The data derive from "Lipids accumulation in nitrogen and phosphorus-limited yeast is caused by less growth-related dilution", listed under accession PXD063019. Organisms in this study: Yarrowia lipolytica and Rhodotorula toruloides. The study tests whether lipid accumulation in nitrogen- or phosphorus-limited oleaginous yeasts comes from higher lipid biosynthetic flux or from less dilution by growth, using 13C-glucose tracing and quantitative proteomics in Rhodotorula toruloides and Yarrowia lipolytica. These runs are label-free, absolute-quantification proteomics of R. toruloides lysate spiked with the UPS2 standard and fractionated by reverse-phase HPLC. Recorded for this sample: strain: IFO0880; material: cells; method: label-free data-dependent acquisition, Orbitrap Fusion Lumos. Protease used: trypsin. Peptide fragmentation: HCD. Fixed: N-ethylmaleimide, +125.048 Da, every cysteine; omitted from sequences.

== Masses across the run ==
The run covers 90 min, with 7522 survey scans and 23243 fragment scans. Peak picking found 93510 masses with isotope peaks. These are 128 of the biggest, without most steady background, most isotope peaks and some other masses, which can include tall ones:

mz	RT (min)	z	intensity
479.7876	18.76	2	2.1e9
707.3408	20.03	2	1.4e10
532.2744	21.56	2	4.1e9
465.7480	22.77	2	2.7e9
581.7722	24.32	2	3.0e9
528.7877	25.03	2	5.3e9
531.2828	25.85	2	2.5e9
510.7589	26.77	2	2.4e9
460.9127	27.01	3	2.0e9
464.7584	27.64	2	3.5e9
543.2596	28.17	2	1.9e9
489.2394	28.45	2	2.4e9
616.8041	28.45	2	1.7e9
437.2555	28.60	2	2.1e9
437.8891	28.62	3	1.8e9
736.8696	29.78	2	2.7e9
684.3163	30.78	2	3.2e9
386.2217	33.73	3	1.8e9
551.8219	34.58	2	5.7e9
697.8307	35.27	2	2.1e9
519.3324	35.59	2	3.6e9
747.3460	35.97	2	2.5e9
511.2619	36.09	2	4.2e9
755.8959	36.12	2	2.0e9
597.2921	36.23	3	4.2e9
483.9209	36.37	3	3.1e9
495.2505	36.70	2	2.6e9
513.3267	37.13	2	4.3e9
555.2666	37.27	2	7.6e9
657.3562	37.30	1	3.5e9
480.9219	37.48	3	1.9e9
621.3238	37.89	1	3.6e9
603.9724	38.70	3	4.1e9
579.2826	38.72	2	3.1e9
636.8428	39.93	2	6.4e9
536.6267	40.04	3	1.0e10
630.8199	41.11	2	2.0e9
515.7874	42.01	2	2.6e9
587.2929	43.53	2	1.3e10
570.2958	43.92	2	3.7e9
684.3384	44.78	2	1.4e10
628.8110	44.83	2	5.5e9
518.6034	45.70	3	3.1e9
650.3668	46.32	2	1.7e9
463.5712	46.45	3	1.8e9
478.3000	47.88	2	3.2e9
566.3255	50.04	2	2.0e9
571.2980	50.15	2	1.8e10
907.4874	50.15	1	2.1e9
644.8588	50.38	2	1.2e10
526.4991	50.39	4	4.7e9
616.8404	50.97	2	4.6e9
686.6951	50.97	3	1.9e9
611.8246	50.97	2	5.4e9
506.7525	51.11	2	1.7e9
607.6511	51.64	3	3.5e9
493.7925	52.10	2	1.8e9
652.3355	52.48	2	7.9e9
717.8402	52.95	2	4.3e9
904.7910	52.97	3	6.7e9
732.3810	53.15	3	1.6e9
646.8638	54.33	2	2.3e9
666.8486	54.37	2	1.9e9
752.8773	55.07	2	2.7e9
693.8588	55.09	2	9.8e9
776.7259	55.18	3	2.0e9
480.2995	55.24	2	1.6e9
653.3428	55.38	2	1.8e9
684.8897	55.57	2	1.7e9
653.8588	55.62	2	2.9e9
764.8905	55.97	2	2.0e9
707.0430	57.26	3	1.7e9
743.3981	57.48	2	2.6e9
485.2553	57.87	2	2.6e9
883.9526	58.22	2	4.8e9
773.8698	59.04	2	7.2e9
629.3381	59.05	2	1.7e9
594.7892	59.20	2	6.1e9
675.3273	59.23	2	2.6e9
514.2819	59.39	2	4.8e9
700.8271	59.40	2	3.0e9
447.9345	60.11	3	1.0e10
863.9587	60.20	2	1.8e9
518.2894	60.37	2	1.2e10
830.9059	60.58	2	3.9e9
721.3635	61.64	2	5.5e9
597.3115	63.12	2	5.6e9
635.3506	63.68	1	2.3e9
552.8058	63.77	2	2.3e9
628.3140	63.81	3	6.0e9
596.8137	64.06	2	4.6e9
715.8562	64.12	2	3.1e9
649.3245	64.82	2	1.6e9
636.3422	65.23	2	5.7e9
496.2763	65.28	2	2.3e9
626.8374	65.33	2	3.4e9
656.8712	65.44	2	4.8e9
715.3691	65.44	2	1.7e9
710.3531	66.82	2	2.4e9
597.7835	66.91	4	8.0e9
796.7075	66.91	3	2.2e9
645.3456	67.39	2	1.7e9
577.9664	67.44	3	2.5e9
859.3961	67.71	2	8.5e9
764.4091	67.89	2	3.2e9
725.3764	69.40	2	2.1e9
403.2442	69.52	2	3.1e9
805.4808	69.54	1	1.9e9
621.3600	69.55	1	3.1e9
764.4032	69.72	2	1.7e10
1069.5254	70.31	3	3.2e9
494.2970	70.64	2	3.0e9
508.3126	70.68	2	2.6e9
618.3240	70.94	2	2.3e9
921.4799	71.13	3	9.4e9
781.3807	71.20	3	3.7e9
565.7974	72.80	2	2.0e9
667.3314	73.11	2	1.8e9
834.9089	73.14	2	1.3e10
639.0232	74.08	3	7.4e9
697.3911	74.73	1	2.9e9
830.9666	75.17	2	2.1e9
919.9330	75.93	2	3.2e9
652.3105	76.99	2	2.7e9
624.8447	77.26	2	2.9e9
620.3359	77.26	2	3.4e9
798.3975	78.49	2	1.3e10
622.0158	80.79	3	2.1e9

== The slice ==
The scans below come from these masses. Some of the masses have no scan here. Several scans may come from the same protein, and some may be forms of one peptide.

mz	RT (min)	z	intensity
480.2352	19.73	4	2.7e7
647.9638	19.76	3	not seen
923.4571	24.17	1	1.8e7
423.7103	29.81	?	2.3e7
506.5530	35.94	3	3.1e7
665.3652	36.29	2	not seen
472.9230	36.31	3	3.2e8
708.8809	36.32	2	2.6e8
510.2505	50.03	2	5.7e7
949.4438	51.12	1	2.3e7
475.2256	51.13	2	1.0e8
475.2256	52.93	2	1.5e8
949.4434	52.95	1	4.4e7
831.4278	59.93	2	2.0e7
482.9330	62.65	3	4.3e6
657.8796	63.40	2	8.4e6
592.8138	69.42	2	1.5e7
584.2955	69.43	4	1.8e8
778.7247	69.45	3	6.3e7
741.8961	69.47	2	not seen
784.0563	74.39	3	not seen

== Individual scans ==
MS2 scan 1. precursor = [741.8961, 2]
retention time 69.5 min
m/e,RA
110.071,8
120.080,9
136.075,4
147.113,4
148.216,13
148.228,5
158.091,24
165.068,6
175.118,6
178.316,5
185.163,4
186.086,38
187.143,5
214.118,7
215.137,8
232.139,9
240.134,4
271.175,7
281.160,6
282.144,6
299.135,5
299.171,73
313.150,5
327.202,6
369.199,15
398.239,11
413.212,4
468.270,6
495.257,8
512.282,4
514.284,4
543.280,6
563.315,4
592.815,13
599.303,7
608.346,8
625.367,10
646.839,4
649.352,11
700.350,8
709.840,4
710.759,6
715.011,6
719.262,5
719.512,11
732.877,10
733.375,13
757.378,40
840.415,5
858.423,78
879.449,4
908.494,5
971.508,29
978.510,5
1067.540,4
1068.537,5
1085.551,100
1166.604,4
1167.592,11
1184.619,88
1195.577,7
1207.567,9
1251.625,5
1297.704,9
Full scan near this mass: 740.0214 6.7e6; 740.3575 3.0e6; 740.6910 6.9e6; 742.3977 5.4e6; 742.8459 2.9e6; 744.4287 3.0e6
Fragment matches: y1 +R (175.118) | y2 +G (232.139) | y3 +H (369.199) | y4 +V (468.270) | y5 +M (599.303) | y6 +T (700.350) | y7 +G (757.378) | y8 +T (858.423) | y9 +L (971.508) | y10 +N (1085.551) | y10++ (543.280) | y11 +V (1184.619) | y11++ (592.815) | y12 +I (1297.704) | y12++ (649.352) | b2 +NA (186.086) | b3 +I (299.171) | b4 +V (398.239) | b5 +N (512.282) | b6 +L (625.367) | y8-H2O (840.415) | y10-H2O (1067.540) | y10-NH3 (1068.537) | y11-H2O (1166.604) | y11-NH3 (1167.592) | b3-H2O (281.160) | b3-NH3 (282.144) | b5-NH3 (495.257) | b6-NH3 (608.346) | a2 (158.091) | a3 (271.175) | prec-NH3++ (733.375) | int. LT-CO (187.143) | int. VN (214.118) | int. LT (215.137) | int. IVN (327.202) | immonium H (110.071)
Leading candidate: NAIVNLTGTMVHGR (prob. 99%)
Protein: BY PROTMAP: gi|472581238|gb|EMS18982.1| polyadenylate-binding protein [Rhodosporidium toruloides NP11] gi|647399965|emb|CDR44981.1| RHTO0S10e03862g1_1 [Rhodosporidium toruloides] (FGENESH: predicted gene_6.245, A0A0K3CFW4)

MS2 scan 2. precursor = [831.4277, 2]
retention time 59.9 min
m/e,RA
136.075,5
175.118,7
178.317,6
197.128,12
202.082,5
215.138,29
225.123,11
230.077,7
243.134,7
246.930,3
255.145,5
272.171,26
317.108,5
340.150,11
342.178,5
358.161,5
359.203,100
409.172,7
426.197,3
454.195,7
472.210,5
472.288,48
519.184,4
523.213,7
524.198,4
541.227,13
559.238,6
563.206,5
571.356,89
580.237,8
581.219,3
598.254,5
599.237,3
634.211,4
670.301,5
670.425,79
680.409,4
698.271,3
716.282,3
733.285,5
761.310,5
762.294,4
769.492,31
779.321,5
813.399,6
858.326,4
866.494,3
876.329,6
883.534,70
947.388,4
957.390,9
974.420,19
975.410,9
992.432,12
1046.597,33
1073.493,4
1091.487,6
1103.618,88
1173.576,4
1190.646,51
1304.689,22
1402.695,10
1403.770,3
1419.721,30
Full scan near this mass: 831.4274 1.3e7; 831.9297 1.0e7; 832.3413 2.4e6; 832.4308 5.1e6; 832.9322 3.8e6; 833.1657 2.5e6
Fragment matches: y1 +R (175.118) | y2 +P (272.171) | y3 +S (359.203) | y4 +I (472.288) | y5 +V (571.356) | y6 +V (670.425) | y7 +V (769.492) | y8 +N (883.534) | y9 +Y (1046.597) | y10 +G (1103.618) | y11 +S (1190.646) | y12 +N (1304.689) | y13 +D (1419.721) | b2 +EL (243.134) | b3 +D (358.161) | b5 +NS (559.238) | b7 +GY (779.321) | b9 +NV (992.432) | y2-NH3 (255.145) | y3-NH3 (342.178) | y13-NH3 (1402.695) | b2-H2O (225.123) | b3-H2O (340.150) | b4-H2O (454.195) | b5-H2O (541.227) | b6-NH3 (599.237) | b7-H2O (761.310) | b7-NH3 (762.294) | b8-NH3 (876.329) | b9-H2O (974.420) | b9-NH3 (975.410) | b10-H2O (1073.493) | a2 (215.138) | int. NS (202.082) | int. DN (230.077) | int. DNS (317.108) | immonium Y (136.075)
Leading candidate: ELDNSGYNVVVISPR (prob. 99%)
Protein: NADH:ubiquinone reductase (non-electrogenic) (RHTO0S_03e08020g, A0A061AL67)

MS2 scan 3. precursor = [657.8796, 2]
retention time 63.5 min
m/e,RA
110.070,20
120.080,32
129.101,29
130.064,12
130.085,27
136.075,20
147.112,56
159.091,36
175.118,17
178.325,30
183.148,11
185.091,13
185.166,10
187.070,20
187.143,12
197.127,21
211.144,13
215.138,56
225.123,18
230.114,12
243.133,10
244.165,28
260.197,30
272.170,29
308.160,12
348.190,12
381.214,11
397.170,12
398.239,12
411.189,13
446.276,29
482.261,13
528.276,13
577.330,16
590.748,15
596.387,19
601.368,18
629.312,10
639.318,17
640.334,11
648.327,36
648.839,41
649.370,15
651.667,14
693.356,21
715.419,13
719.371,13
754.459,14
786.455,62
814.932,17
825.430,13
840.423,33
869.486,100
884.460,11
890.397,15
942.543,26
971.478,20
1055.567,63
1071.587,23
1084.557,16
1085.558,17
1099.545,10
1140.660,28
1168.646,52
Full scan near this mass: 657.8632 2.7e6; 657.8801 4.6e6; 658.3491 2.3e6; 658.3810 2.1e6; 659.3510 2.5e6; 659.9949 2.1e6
Fragment matches: y1 +K (147.112) | y2 +L (260.197) | y3 +W (446.276) | y6 +GTD (719.371) | b5 (596.387) | b7 +GT (754.459) | b8 +D (869.486) | b9 +W (1055.567) | b10 +L (1168.646) | y1-H2O (129.101) | y1-NH3 (130.085) | prec-NH3++ (649.370) | immonium W (159.091)
Leading candidate: NRLLVGTDWLK (prob. 75%)
Protein: NADH:ubiquinone reductase (non-electrogenic) (RHTO0S_03e08020g, A0A061AL67), if the peptide is right

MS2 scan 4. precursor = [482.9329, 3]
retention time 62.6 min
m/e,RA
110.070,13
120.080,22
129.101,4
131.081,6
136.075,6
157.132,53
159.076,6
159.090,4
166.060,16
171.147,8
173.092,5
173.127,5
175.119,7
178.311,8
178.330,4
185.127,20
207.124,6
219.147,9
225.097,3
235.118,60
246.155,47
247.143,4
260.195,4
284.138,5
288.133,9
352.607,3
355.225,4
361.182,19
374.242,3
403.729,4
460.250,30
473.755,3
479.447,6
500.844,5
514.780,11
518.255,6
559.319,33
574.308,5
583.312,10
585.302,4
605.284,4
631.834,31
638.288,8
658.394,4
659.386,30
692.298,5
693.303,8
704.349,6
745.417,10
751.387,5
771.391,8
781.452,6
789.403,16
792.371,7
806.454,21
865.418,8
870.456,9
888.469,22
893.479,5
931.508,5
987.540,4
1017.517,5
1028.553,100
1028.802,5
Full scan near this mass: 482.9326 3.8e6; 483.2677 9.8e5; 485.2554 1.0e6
Fragment matches: y1 +R (175.119) | y2 +A (246.155) | y3 +D (361.182) | y4 +V (460.250) | y5 +V (559.319) | y6 +V (658.394) | y7 +S (745.417) | y8 +W (931.508) | y9 +P (1028.553) | y9++ (514.780) | y10++ +H (583.312) | y11++ +P (631.834) | b2 +AL (185.127) | b7 (789.403) | b8 +V (888.469) | b9 +V (987.540) | y10-H2O++ (574.308) | b7-H2O (771.391) | b8-H2O (870.456) | a2 (157.132) | int. PH-CO (207.124) | int. PH (235.118) | int. PW (284.138) | int. PHPWS (605.284) | int. PHPWSV (704.349) | immonium H (110.070) | immonium W (159.090)
Leading candidate: ALPHPWSVVVDAR (prob. 99%)
Protein: BY PROTMAP: gi|647396450|emb|CDR38666.1| RHTO0S03e11914g1_1 [Rhodosporidium toruloides] (FGENESH: predicted gene_17.53, A0A0K3CP02)

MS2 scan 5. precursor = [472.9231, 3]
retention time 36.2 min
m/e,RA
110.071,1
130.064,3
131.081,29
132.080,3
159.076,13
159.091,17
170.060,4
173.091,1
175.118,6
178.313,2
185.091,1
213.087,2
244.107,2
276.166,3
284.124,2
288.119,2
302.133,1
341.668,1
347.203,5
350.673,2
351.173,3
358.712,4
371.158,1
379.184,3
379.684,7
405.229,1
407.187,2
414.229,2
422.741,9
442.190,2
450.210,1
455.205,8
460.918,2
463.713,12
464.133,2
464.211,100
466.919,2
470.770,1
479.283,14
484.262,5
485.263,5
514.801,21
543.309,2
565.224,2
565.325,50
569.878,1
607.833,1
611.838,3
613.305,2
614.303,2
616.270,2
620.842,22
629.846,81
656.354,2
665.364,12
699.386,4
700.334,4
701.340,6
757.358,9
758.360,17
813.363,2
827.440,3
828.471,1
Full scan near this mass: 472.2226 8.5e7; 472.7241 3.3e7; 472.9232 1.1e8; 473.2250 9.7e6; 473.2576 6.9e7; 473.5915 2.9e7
Fragment matches: y1 +R (175.118) | y6++ (358.712) | y7++ +Q (422.741) | y8++ +L (479.283) | y9++ +A (514.801) | y10++ +T (565.325) | y11++ +E (629.846) | y12++ +A (665.364) | b2 +SA (159.076) | b3 +E (288.119) | b7 (701.340) | y4-NH3 (485.263) | y6-NH3 (699.386) | y7-NH3 (827.440) | y7-NH3++ (414.229) | y8-NH3++ (470.770) | y11-H2O++ (620.842) | y12-H2O++ (656.354) | b4-H2O (371.158) | b5-H2O (442.190) | b12-NH3++ (613.305) | a2 (131.081) | prec-H2O+++ (466.919) | int. TA (173.091) | int. AET-H2O (284.124) | int. AET (302.133)
Leading candidate: SAETALQTLNGRR (prob. 99%)
Protein: BY PROTMAP: gi|472581238|gb|EMS18982.1| polyadenylate-binding protein [Rhodosporidium toruloides NP11] gi|647399965|emb|CDR44981.1| RHTO0S10e03862g1_1 [Rhodosporidium toruloides] (FGENESH: predicted gene_6.245, A0A0K3CFW4)

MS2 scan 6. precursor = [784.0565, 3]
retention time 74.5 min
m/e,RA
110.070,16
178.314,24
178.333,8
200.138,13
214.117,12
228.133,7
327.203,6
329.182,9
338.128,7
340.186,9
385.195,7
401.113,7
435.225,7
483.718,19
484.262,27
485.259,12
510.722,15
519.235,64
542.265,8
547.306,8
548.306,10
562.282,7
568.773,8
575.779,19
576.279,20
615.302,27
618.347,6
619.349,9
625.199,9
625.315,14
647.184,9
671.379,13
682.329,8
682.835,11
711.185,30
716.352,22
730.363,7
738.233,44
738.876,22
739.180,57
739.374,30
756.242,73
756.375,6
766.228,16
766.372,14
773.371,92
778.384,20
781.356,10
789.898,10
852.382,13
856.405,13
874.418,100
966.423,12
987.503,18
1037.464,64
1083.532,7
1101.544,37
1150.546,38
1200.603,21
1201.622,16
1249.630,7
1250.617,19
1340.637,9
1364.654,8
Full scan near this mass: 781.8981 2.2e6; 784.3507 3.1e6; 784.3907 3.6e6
Fragment matches: y5 (615.302) | y6 +T (716.352) | y7 +G (773.371) | y8 +T (874.418) | y9 +L (987.503) | y10 +N (1101.544) | y11 +V (1200.603) | b7 (781.356) | b8 +A (852.382) | b9 +N (966.423) | b9++ (483.718) | b10 +A (1037.464) | b10++ (519.235) | b11 +I (1150.546) | b11++ (575.779) | b12 +V (1249.630) | b12++ (625.315) | b13++ +N (682.329) | b14++ +L (738.876) | y8-H2O (856.405) | y10-H2O (1083.532) | y10-H2O++ (542.265) | b10-NH3++ (510.722) | b14-NH3++ (730.363) | prec-NH3+++ (778.384) | int. NL-CO (200.138) | int. VN (214.117) | int. NL (228.133) | int. IVN (327.203) | int. NLT (329.182) | immonium H (110.070) | b11++ isotope (576.279) | b13++ isotope (682.835) | b14++ isotope (739.374)
Leading candidate: LDTHENAANAIVNLTGTM(+15.99)VHGR (prob. 80%); LDTHENAANAIVNLTGTMVH(+15.99)GR (prob. 20%)
Protein: BY PROTMAP: gi|472581238|gb|EMS18982.1| polyadenylate-binding protein [Rhodosporidium toruloides NP11] gi|647399965|emb|CDR44981.1| RHTO0S10e03862g1_1 [Rhodosporidium toruloides] (FGENESH: predicted gene_6.245, A0A0K3CFW4)

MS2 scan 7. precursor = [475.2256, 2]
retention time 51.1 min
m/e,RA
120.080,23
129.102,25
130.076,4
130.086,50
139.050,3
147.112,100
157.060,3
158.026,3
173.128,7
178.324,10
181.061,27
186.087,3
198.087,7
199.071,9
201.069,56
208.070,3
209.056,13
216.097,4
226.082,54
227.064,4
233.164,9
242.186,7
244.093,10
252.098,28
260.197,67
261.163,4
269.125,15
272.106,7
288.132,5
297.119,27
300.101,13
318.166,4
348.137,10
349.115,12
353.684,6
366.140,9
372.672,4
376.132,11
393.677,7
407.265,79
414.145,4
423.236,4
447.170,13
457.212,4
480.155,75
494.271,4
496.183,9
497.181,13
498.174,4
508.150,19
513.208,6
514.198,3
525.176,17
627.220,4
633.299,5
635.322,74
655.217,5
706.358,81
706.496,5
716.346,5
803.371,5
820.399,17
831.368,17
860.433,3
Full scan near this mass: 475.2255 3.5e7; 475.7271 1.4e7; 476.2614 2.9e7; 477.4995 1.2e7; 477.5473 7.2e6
Fragment matches: y1 +K (147.112) | y2 +L (260.197) | y3 +F (407.265) | y4 +C (635.322) | y4++ (318.166) | y5 +A (706.358) | y5++ (353.684) | y6 +N (820.399) | b2 +EN (244.093) | y1-H2O (129.102) | y1-NH3 (130.086) | y2-H2O (242.186) | y6-NH3 (803.371) | b2-H2O (226.082) | b2-NH3 (227.064) | b3-H2O (297.119) | b4-H2O (525.176) | a2 (216.097) | int. NA (186.087) | int. AC-CO (272.106) | int. AC (300.101) | int. CF-CO (348.137) | int. CF (376.132) | int. NAC (414.145) | int. ACF (447.170) | immonium F (120.080)
Leading candidate: ENACFLK (prob. 99%)
Protein: NADH:ubiquinone reductase (non-electrogenic) (RHTO0S_03e08020g, A0A061AL67)

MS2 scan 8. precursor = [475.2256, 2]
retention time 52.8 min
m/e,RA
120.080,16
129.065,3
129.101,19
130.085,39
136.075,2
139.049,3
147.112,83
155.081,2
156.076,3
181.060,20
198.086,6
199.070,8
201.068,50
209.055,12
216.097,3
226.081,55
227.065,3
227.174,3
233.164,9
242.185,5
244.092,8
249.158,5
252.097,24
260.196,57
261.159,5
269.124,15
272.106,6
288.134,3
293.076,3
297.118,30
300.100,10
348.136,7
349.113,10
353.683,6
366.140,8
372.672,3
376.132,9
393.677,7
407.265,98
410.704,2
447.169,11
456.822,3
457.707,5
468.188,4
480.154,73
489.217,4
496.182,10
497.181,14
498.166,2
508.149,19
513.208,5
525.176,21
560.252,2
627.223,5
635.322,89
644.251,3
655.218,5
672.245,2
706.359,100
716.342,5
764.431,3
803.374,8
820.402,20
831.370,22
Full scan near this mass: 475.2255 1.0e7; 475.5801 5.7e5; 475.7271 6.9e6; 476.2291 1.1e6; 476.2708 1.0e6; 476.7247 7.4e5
Same precursor as scan 7, but 2 min later. Shared peaks include scan 7's b2, y1, y2, y3, y4, y5, y5++ and y6.
Fragment matches: y1 +K (147.112) | y2 +L (260.196) | y3 +F (407.265) | y4 +C (635.322) | y5 +A (706.359) | y5++ (353.683) | y6 +N (820.402) | y6++ (410.704) | b2 +EN (244.092) | y1-H2O (129.101) | y1-NH3 (130.085) | y2-H2O (242.185) | y6-NH3 (803.374) | b2-H2O (226.081) | b2-NH3 (227.065) | b3-H2O (297.118) | b4-H2O (525.176) | b5-H2O (672.245) | a2 (216.097) | int. FL-CO (233.164) | int. FL (261.159) | int. AC-CO (272.106) | int. AC (300.100) | int. CF-CO (348.136) | int. CF (376.132) | int. ACF (447.169) | int. CFL (489.217) | int. ACFL (560.252) | immonium F (120.080)
Leading candidate: ENACFLK (prob. 99%)
Protein: NADH:ubiquinone reductase (non-electrogenic) (RHTO0S_03e08020g, A0A061AL67)

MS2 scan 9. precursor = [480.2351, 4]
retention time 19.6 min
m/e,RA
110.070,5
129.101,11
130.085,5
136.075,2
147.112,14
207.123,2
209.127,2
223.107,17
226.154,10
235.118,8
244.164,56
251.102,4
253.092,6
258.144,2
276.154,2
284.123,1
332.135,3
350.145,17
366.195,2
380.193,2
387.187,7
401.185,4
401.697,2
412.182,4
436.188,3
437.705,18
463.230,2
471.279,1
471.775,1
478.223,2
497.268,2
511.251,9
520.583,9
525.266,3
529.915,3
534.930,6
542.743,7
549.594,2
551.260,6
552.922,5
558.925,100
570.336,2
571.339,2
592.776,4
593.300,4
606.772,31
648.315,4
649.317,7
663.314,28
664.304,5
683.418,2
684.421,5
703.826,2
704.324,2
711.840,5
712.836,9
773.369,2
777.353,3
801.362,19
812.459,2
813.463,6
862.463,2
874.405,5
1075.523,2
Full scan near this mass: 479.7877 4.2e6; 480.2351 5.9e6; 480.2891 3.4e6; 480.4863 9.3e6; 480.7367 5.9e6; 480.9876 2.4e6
Fragment matches: y1 +K (147.112) | y2 +P (244.164) | y5 +PHD (593.300) | b2 +SY (251.102) | b5 +EQR (664.304) | b6 +H (801.362) | b6++ (401.185) | b8++ +PG (478.223) | b9++ +E (542.743) | b10++ +Q (606.772) | b11++ +L (663.314) | b12++ +P (711.840) | b13+++ +H (520.583) | b14+++ +D (558.925) | y1-H2O (129.101) | y1-NH3 (130.085) | y2-H2O (226.154) | a2 (223.107) | a6 (773.369) | int. HP-CO (207.123) | int. HP (235.118) | int. HD (253.092) | int. PGE (284.123) | int. PHD (350.145) | int. PGEQ (412.182) | int. LPHD (463.230) | int. PGEQL (525.266) | immonium H (110.070) | immonium Y (136.075)
Leading candidate: SYEQRHPGEQLPHDPK (prob. 99%)
Protein: NADH:ubiquinone reductase (non-electrogenic) (RHTO0S_03e08020g, A0A061AL67)

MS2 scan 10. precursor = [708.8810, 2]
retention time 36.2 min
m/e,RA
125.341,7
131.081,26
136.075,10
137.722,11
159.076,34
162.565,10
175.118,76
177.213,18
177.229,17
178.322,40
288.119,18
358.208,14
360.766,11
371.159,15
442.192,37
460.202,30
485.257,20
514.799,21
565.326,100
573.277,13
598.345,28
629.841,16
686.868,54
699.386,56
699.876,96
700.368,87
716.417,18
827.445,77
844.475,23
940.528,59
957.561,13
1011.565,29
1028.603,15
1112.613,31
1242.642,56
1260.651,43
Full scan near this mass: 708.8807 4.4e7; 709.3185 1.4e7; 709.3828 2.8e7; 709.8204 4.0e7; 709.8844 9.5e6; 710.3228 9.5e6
The same neutral mass as scan 5, in a different charge state and at about the same time. The peaks in common include scan 5's b2, b3, y1, y9++, y10++ and y11++.
Fragment matches: y1 +R (175.118) | y6 (716.417) | y7 +Q (844.475) | y8 +L (957.561) | y9 +A (1028.603) | y9++ (514.799) | y10++ +T (565.326) | y11++ +E (629.841) | b2 +SA (159.076) | b3 +E (288.119) | b5 +TA (460.202) | b6 +L (573.277) | b12 (1242.642) | y4-NH3 (485.257) | y5-NH3 (598.345) | y6-NH3 (699.386) | y7-NH3 (827.445) | y8-NH3 (940.528) | y9-NH3 (1011.565) | y10-NH3 (1112.613) | b4-H2O (371.159) | b5-H2O (442.192) | a2 (131.081) | prec-H2O++ (699.876) | prec-NH3++ (700.368)
Leading candidate: SAETALQTLNGRR (prob. 99%)
Protein: BY PROTMAP: gi|472581238|gb|EMS18982.1| polyadenylate-binding protein [Rhodosporidium toruloides NP11] gi|647399965|emb|CDR44981.1| RHTO0S10e03862g1_1 [Rhodosporidium toruloides] (FGENESH: predicted gene_6.245, A0A0K3CFW4)

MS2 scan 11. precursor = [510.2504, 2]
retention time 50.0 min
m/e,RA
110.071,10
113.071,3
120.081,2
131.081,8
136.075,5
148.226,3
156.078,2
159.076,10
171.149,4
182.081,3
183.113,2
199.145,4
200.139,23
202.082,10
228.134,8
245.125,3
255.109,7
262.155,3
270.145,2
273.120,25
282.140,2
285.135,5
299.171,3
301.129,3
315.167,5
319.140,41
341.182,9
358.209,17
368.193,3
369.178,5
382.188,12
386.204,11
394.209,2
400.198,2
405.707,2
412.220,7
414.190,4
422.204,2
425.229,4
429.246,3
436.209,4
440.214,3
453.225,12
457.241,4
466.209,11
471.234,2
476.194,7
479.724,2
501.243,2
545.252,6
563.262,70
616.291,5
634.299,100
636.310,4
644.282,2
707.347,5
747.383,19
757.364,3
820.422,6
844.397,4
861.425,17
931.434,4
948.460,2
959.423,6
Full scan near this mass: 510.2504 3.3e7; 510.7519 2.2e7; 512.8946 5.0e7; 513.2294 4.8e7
Fragment matches: y1 +Y (182.081) | y2 +H (319.140) | y3 +F (466.209) | y4 +P (563.262) | y5 +A (634.299) | y6 +I (747.383) | y7 +N (861.425) | y8 +S (948.460) | b2 +AS (159.076) | b3 +N (273.120) | b4 +I (386.204) | b5 +A (457.241) | y2-H2O (301.129) | y4-H2O (545.252) | y7-NH3 (844.397) | y8-NH3 (931.434) | b3-H2O (255.109) | b4-H2O (368.193) | b4-NH3 (369.178) | b5-NH3 (440.214) | a2 (131.081) | a3 (245.125) | a4 (358.209) | a5 (429.246) | prec-H2O++ (501.243) | int. NI-CO (200.139) | int. SN (202.082) | int. NI (228.134) | int. FH (285.135) | int. NIA (299.171) | int. SNI (315.167) | int. PFH (382.188) | int. APFH (453.225) | immonium H (110.071) | immonium F (120.081) | immonium Y (136.075)
Leading candidate: ASNIAPFHY (prob. 99%)
Protein: NADH:ubiquinone reductase (non-electrogenic) (RHTO0S_03e08020g, A0A061AL67)

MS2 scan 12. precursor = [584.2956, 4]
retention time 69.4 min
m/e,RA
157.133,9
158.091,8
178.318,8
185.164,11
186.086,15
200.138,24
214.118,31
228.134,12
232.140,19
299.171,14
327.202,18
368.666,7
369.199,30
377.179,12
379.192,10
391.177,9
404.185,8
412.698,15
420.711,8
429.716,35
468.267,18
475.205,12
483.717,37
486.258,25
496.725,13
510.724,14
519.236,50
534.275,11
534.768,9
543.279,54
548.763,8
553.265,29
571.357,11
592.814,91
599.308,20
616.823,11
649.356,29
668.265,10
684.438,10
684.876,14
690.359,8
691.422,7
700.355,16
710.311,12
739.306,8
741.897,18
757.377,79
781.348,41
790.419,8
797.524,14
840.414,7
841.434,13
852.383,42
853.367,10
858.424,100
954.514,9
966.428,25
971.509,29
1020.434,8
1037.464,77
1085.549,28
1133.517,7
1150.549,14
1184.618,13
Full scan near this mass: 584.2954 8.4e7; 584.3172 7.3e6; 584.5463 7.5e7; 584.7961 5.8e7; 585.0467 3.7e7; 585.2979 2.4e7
Against scan 1, the neutral mass is about 851.38 Da heavier. Recurring here: scan 1's y7, y8, y9, y10, y10++, y11, y11++ and y12++. Shifted by that mass: scan 1's b2 to 1037.464 (b10 here), b3 to 1150.549 (b11 here).
Fragment matches: y2 +GR (232.140) | y3 +H (369.199) | y4 +V (468.267) | y5 +M (599.308) | y6 +T (700.355) | y7 +G (757.377) | y7++ (379.192) | y8 +T (858.424) | y8++ (429.716) | y9 +L (971.509) | y9++ (486.258) | y10 +N (1085.549) | y10++ (543.279) | y11 +V (1184.618) | y11++ (592.814) | y12++ +I (649.356) | y13++ +A (684.876) | y14++ +N (741.897) | b6 (710.311) | b7 +A (781.348) | b7++ (391.177) | b8 +A (852.383) | b9 +N (966.428) | b9++ (483.717) | b10 +A (1037.464) | b10++ (519.236) | b11 +I (1150.549) | y1-NH3 (158.091) | y8-H2O (840.414) | y8-H2O++ (420.711) | y10-H2O++ (534.275) | y10-NH3++ (534.768) | b9-NH3++ (475.205) | b10-NH3 (1020.434) | b10-NH3++ (510.724) | b11-NH3 (1133.517) | int. NA (186.086) | int. NL-CO (200.138) | int. VN (214.118) | int. NL (228.134) | int. NAI (299.171) | int. IVN (327.202)
Leading candidate: LDTHENAANAIVNLTGTMVHGR (prob. 99%)
Protein: BY PROTMAP: gi|472581238|gb|EMS18982.1| polyadenylate-binding protein [Rhodosporidium toruloides NP11] gi|647399965|emb|CDR44981.1| RHTO0S10e03862g1_1 [Rhodosporidium toruloides] (FGENESH: predicted gene_6.245, A0A0K3CFW4)

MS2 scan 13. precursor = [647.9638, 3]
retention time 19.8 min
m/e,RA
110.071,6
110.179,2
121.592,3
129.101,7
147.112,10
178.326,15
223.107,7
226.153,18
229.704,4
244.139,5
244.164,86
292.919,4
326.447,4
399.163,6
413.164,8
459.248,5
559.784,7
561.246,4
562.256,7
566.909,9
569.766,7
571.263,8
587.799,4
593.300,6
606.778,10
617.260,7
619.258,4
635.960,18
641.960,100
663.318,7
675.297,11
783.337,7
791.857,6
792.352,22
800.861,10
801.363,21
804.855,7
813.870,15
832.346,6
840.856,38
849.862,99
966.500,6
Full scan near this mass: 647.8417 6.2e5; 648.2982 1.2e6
Fragment matches: y1 +K (147.112) | y2 +P (244.164) | y5 +PHD (593.300) | y10++ (571.263) | b6 (801.363) | b11++ (675.297) | b13++ +PH (792.352) | b14++ +D (849.862) | y1-H2O (129.101) | y2-H2O (226.153) | y10-H2O++ (562.256) | b13-H2O++ (783.337) | b14-H2O++ (840.856) | a2 (223.107) | prec-H2O+++ (641.960) | immonium H (110.071)
Leading candidate: SYEQRHPGEQLPHDPK with an aluminium ion in place of three protons (+23.958 Da) (unlocalised) (prob. 40%)
Protein: NADH:ubiquinone reductase (non-electrogenic) (RHTO0S_03e08020g, A0A061AL67), if the peptide is right

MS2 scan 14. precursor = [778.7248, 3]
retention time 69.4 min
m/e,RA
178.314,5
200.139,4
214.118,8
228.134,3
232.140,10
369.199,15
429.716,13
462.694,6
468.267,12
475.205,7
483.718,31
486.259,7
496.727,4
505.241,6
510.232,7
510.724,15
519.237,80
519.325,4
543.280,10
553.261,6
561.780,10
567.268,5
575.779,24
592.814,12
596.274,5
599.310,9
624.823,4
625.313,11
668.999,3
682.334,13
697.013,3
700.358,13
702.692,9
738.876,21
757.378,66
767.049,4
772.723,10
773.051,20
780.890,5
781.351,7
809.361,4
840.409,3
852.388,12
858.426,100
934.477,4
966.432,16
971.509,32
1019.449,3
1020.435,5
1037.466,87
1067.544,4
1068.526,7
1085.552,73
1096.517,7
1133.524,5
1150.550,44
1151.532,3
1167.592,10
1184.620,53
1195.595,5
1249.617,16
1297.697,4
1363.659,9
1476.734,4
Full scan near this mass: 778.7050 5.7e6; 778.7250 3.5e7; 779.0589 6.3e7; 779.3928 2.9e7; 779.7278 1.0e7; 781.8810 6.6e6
The same neutral mass as scan 12, in a different charge state and at about the same time. Recurring here: that scan's y8, y8++, y9, y9++, y10, y10++, y11 and y11++.
Fragment matches: y2 +GR (232.140) | y3 +H (369.199) | y4 +V (468.267) | y5 +M (599.310) | y6 +T (700.358) | y7 +G (757.378) | y8 +T (858.426) | y8++ (429.716) | y9 +L (971.509) | y9++ (486.259) | y10 +N (1085.552) | y10++ (543.280) | y11 +V (1184.620) | y11++ (592.814) | y12 +I (1297.697) | y18++ (934.477) | y20+++ +TH (702.692) | b5 (596.274) | b7 +NA (781.351) | b8 +A (852.388) | b9 +N (966.432) | b9++ (483.718) | b10 +A (1037.466) | b10++ (519.237) | b11 +I (1150.550) | b11++ (575.779) | b12 +V (1249.617) | b12++ (625.313) | b13 +N (1363.659) | b13++ (682.334) | b14 +L (1476.734) | b14++ (738.876) | y8-H2O (840.409) | y10-H2O (1067.544) | y10-NH3 (1068.526) | y11-NH3 (1167.592) | b9-NH3++ (475.205) | b10-H2O (1019.449) | b10-NH3 (1020.435) | b10-H2O++ (510.232) | b10-NH3++ (510.724) | b11-NH3 (1133.524) | b11-NH3++ (567.268) | b15-NH3++ (780.890) | prec-H2O+++ (772.723) | prec-NH3+++ (773.051) | int. NL-CO (200.139) | int. VN (214.118) | int. NL (228.134)
Leading candidate: LDTHENAANAIVNLTGTMVHGR (prob. 99%)
Protein: BY PROTMAP: gi|472581238|gb|EMS18982.1| polyadenylate-binding protein [Rhodosporidium toruloides NP11] gi|647399965|emb|CDR44981.1| RHTO0S10e03862g1_1 [Rhodosporidium toruloides] (FGENESH: predicted gene_6.245, A0A0K3CFW4)

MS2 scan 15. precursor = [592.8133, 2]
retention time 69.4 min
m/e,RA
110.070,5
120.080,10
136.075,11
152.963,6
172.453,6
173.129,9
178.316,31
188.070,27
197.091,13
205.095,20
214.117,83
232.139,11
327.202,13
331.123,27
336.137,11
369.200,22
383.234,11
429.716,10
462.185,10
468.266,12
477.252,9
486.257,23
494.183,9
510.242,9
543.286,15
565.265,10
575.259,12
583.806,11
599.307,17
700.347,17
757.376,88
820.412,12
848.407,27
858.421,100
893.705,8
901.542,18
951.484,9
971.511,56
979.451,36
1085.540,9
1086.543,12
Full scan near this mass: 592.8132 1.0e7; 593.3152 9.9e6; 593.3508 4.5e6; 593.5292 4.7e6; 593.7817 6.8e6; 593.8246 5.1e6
Compared with scan 1, this peptide measures about 298.17 Da lighter. Shared peaks include scan 1's y4, y5, y6, y7, y8, y9, y10 and y10++. Shifted by that mass: that scan's b5 to 214.117 (b2 here), b6 to 327.202 (b3 here).
Fragment matches: y2 +GR (232.139) | y3 +H (369.200) | y4 +V (468.266) | y5 +M (599.307) | y6 +T (700.347) | y7 +G (757.376) | y8 +T (858.421) | y8++ (429.716) | y9 +L (971.511) | y9++ (486.257) | y10 +N (1085.540) | y10++ (543.286) | b2 +VN (214.117) | b3 +L (327.202) | b9++ (477.252) | b2-NH3 (197.091) | prec-H2O++ (583.806) | immonium H (110.070)
Leading candidate: VNLTGTMVHGR (prob. 99%)
Protein: BY PROTMAP: gi|472581238|gb|EMS18982.1| polyadenylate-binding protein [Rhodosporidium toruloides NP11] gi|647399965|emb|CDR44981.1| RHTO0S10e03862g1_1 [Rhodosporidium toruloides] (FGENESH: predicted gene_6.245, A0A0K3CFW4)

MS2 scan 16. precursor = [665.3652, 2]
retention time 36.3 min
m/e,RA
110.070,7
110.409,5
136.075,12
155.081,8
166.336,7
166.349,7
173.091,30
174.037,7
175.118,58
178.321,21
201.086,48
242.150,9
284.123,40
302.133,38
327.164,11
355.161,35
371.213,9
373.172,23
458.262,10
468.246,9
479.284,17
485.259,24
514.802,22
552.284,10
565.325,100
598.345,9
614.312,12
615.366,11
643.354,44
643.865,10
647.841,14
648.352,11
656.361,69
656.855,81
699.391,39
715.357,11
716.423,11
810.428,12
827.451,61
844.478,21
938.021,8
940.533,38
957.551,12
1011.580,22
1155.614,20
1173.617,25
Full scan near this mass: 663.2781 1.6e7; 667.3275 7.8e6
Against scan 10, the neutral mass is about 87.03 Da lighter. Shared peaks include that scan's y1, y6, y7, y8, y9++ and y10++. Moved by the same mass: scan 10's b3 to 201.086 (b2 here), b5 to 373.172 (b4 here), b12 to 1155.614 (b11 here).
Fragment matches: y1 +R (175.118) | y5 (615.366) | y6 +T (716.423) | y7 +Q (844.478) | y8 +L (957.551) | y8++ (479.284) | y9++ +A (514.802) | y10++ +T (565.325) | b2 +AE (201.086) | b3 +T (302.133) | b4 +A (373.172) | b6 +LQ (614.312) | b7 +T (715.357) | b11 (1155.614) | y3-NH3 (371.213) | y4-NH3 (485.259) | y5-NH3 (598.345) | y6-NH3 (699.391) | y7-NH3 (827.451) | y8-NH3 (940.533) | y9-NH3 (1011.580) | b3-H2O (284.123) | b4-H2O (355.161) | b5-H2O (468.246) | b8-H2O (810.428) | a2 (173.091) | prec-H2O++ (656.361) | prec-NH3++ (656.855) | int. LQ (242.150)
Leading candidate: AETALQTLNGRR (prob. 99%)
Protein: BY PROTMAP: gi|472581238|gb|EMS18982.1| polyadenylate-binding protein [Rhodosporidium toruloides NP11] gi|647399965|emb|CDR44981.1| RHTO0S10e03862g1_1 [Rhodosporidium toruloides] (FGENESH: predicted gene_6.245, A0A0K3CFW4)

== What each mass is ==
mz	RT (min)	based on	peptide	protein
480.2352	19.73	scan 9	SYEQRHPGEQLPHDPK	NADH:ubiquinone reductase (non-electrogenic) (A0A061AL67)
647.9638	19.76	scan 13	SYEQRHPGEQLPHDPK with an aluminium ion in place of three protons (+23.958 Da); the site is not settled (only a guess)	NADH:ubiquinone reductase (non-electrogenic) (A0A061AL67), if the peptide is right
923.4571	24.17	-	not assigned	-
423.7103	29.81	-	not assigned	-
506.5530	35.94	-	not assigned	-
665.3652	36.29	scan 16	AETALQTLNGRR	BY PROTMAP: gi|472581238|gb|EMS18982.1| polyadenylate-binding protein [Rhodosporidium toruloides NP11] gi|647399965|emb|CDR44981.1| RHTO0S10e03862g1_1 [Rhodosporidium toruloides] (A0A0K3CFW4)
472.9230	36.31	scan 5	SAETALQTLNGRR	BY PROTMAP: gi|472581238|gb|EMS18982.1| polyadenylate-binding protein [Rhodosporidium toruloides NP11] gi|647399965|emb|CDR44981.1| RHTO0S10e03862g1_1 [Rhodosporidium toruloides] (A0A0K3CFW4)
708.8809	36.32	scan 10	SAETALQTLNGRR	BY PROTMAP: gi|472581238|gb|EMS18982.1| polyadenylate-binding protein [Rhodosporidium toruloides NP11] gi|647399965|emb|CDR44981.1| RHTO0S10e03862g1_1 [Rhodosporidium toruloides] (A0A0K3CFW4)
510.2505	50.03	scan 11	ASNIAPFHY	NADH:ubiquinone reductase (non-electrogenic) (A0A061AL67)
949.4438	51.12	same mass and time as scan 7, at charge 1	ENACFLK	NADH:ubiquinone reductase (non-electrogenic) (A0A061AL67)
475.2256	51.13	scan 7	ENACFLK	NADH:ubiquinone reductase (non-electrogenic) (A0A061AL67)
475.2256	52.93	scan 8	ENACFLK	NADH:ubiquinone reductase (non-electrogenic) (A0A061AL67)
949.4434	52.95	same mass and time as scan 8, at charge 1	ENACFLK	NADH:ubiquinone reductase (non-electrogenic) (A0A061AL67)
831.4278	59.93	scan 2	ELDNSGYNVVVISPR	NADH:ubiquinone reductase (non-electrogenic) (A0A061AL67)
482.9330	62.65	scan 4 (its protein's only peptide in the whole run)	ALPHPWSVVVDAR	BY PROTMAP: gi|647396450|emb|CDR38666.1| RHTO0S03e11914g1_1 [Rhodosporidium toruloides] (A0A0K3CP02) (rests on one peptide)
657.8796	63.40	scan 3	NRLLVGTDWLK (uncertain)	NADH:ubiquinone reductase (non-electrogenic) (A0A061AL67), if the peptide is right
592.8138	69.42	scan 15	VNLTGTMVHGR	BY PROTMAP: gi|472581238|gb|EMS18982.1| polyadenylate-binding protein [Rhodosporidium toruloides NP11] gi|647399965|emb|CDR44981.1| RHTO0S10e03862g1_1 [Rhodosporidium toruloides] (A0A0K3CFW4)
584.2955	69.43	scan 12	LDTHENAANAIVNLTGTMVHGR	BY PROTMAP: gi|472581238|gb|EMS18982.1| polyadenylate-binding protein [Rhodosporidium toruloides NP11] gi|647399965|emb|CDR44981.1| RHTO0S10e03862g1_1 [Rhodosporidium toruloides] (A0A0K3CFW4)
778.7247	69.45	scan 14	LDTHENAANAIVNLTGTMVHGR	BY PROTMAP: gi|472581238|gb|EMS18982.1| polyadenylate-binding protein [Rhodosporidium toruloides NP11] gi|647399965|emb|CDR44981.1| RHTO0S10e03862g1_1 [Rhodosporidium toruloides] (A0A0K3CFW4)
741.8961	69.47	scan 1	NAIVNLTGTMVHGR	BY PROTMAP: gi|472581238|gb|EMS18982.1| polyadenylate-binding protein [Rhodosporidium toruloides NP11] gi|647399965|emb|CDR44981.1| RHTO0S10e03862g1_1 [Rhodosporidium toruloides] (A0A0K3CFW4)
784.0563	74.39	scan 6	LDTHENAANAIVNLTGTM(+15.99)VHGR (site uncertain)	BY PROTMAP: gi|472581238|gb|EMS18982.1| polyadenylate-binding protein [Rhodosporidium toruloides NP11] gi|647399965|emb|CDR44981.1| RHTO0S10e03862g1_1 [Rhodosporidium toruloides] (A0A0K3CFW4)

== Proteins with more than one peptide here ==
- Scans 1, 5, 6, 10, 12, 14, 15 and 16: 5 peptides of BY PROTMAP: gi|472581238|gb|EMS18982.1| polyadenylate-binding protein [Rhodosporidium toruloides NP11] gi|647399965|emb|CDR44981.1| RHTO0S10e03862g1_1 [Rhodosporidium toruloides] (FGENESH: predicted gene_6.245, A0A0K3CFW4). These scans cover residues 82-94 and 285-306 of its 406 residues.
- Scans 2, 7, 8, 9 and 11: 4 peptides of NADH:ubiquinone reductase (non-electrogenic) (RHTO0S_03e08020g, A0A061AL67). These scans cover residues 128-143, 162-176, 270-276 and 519-527 of its 597 residues. Scans 3 and 13 may belong here too.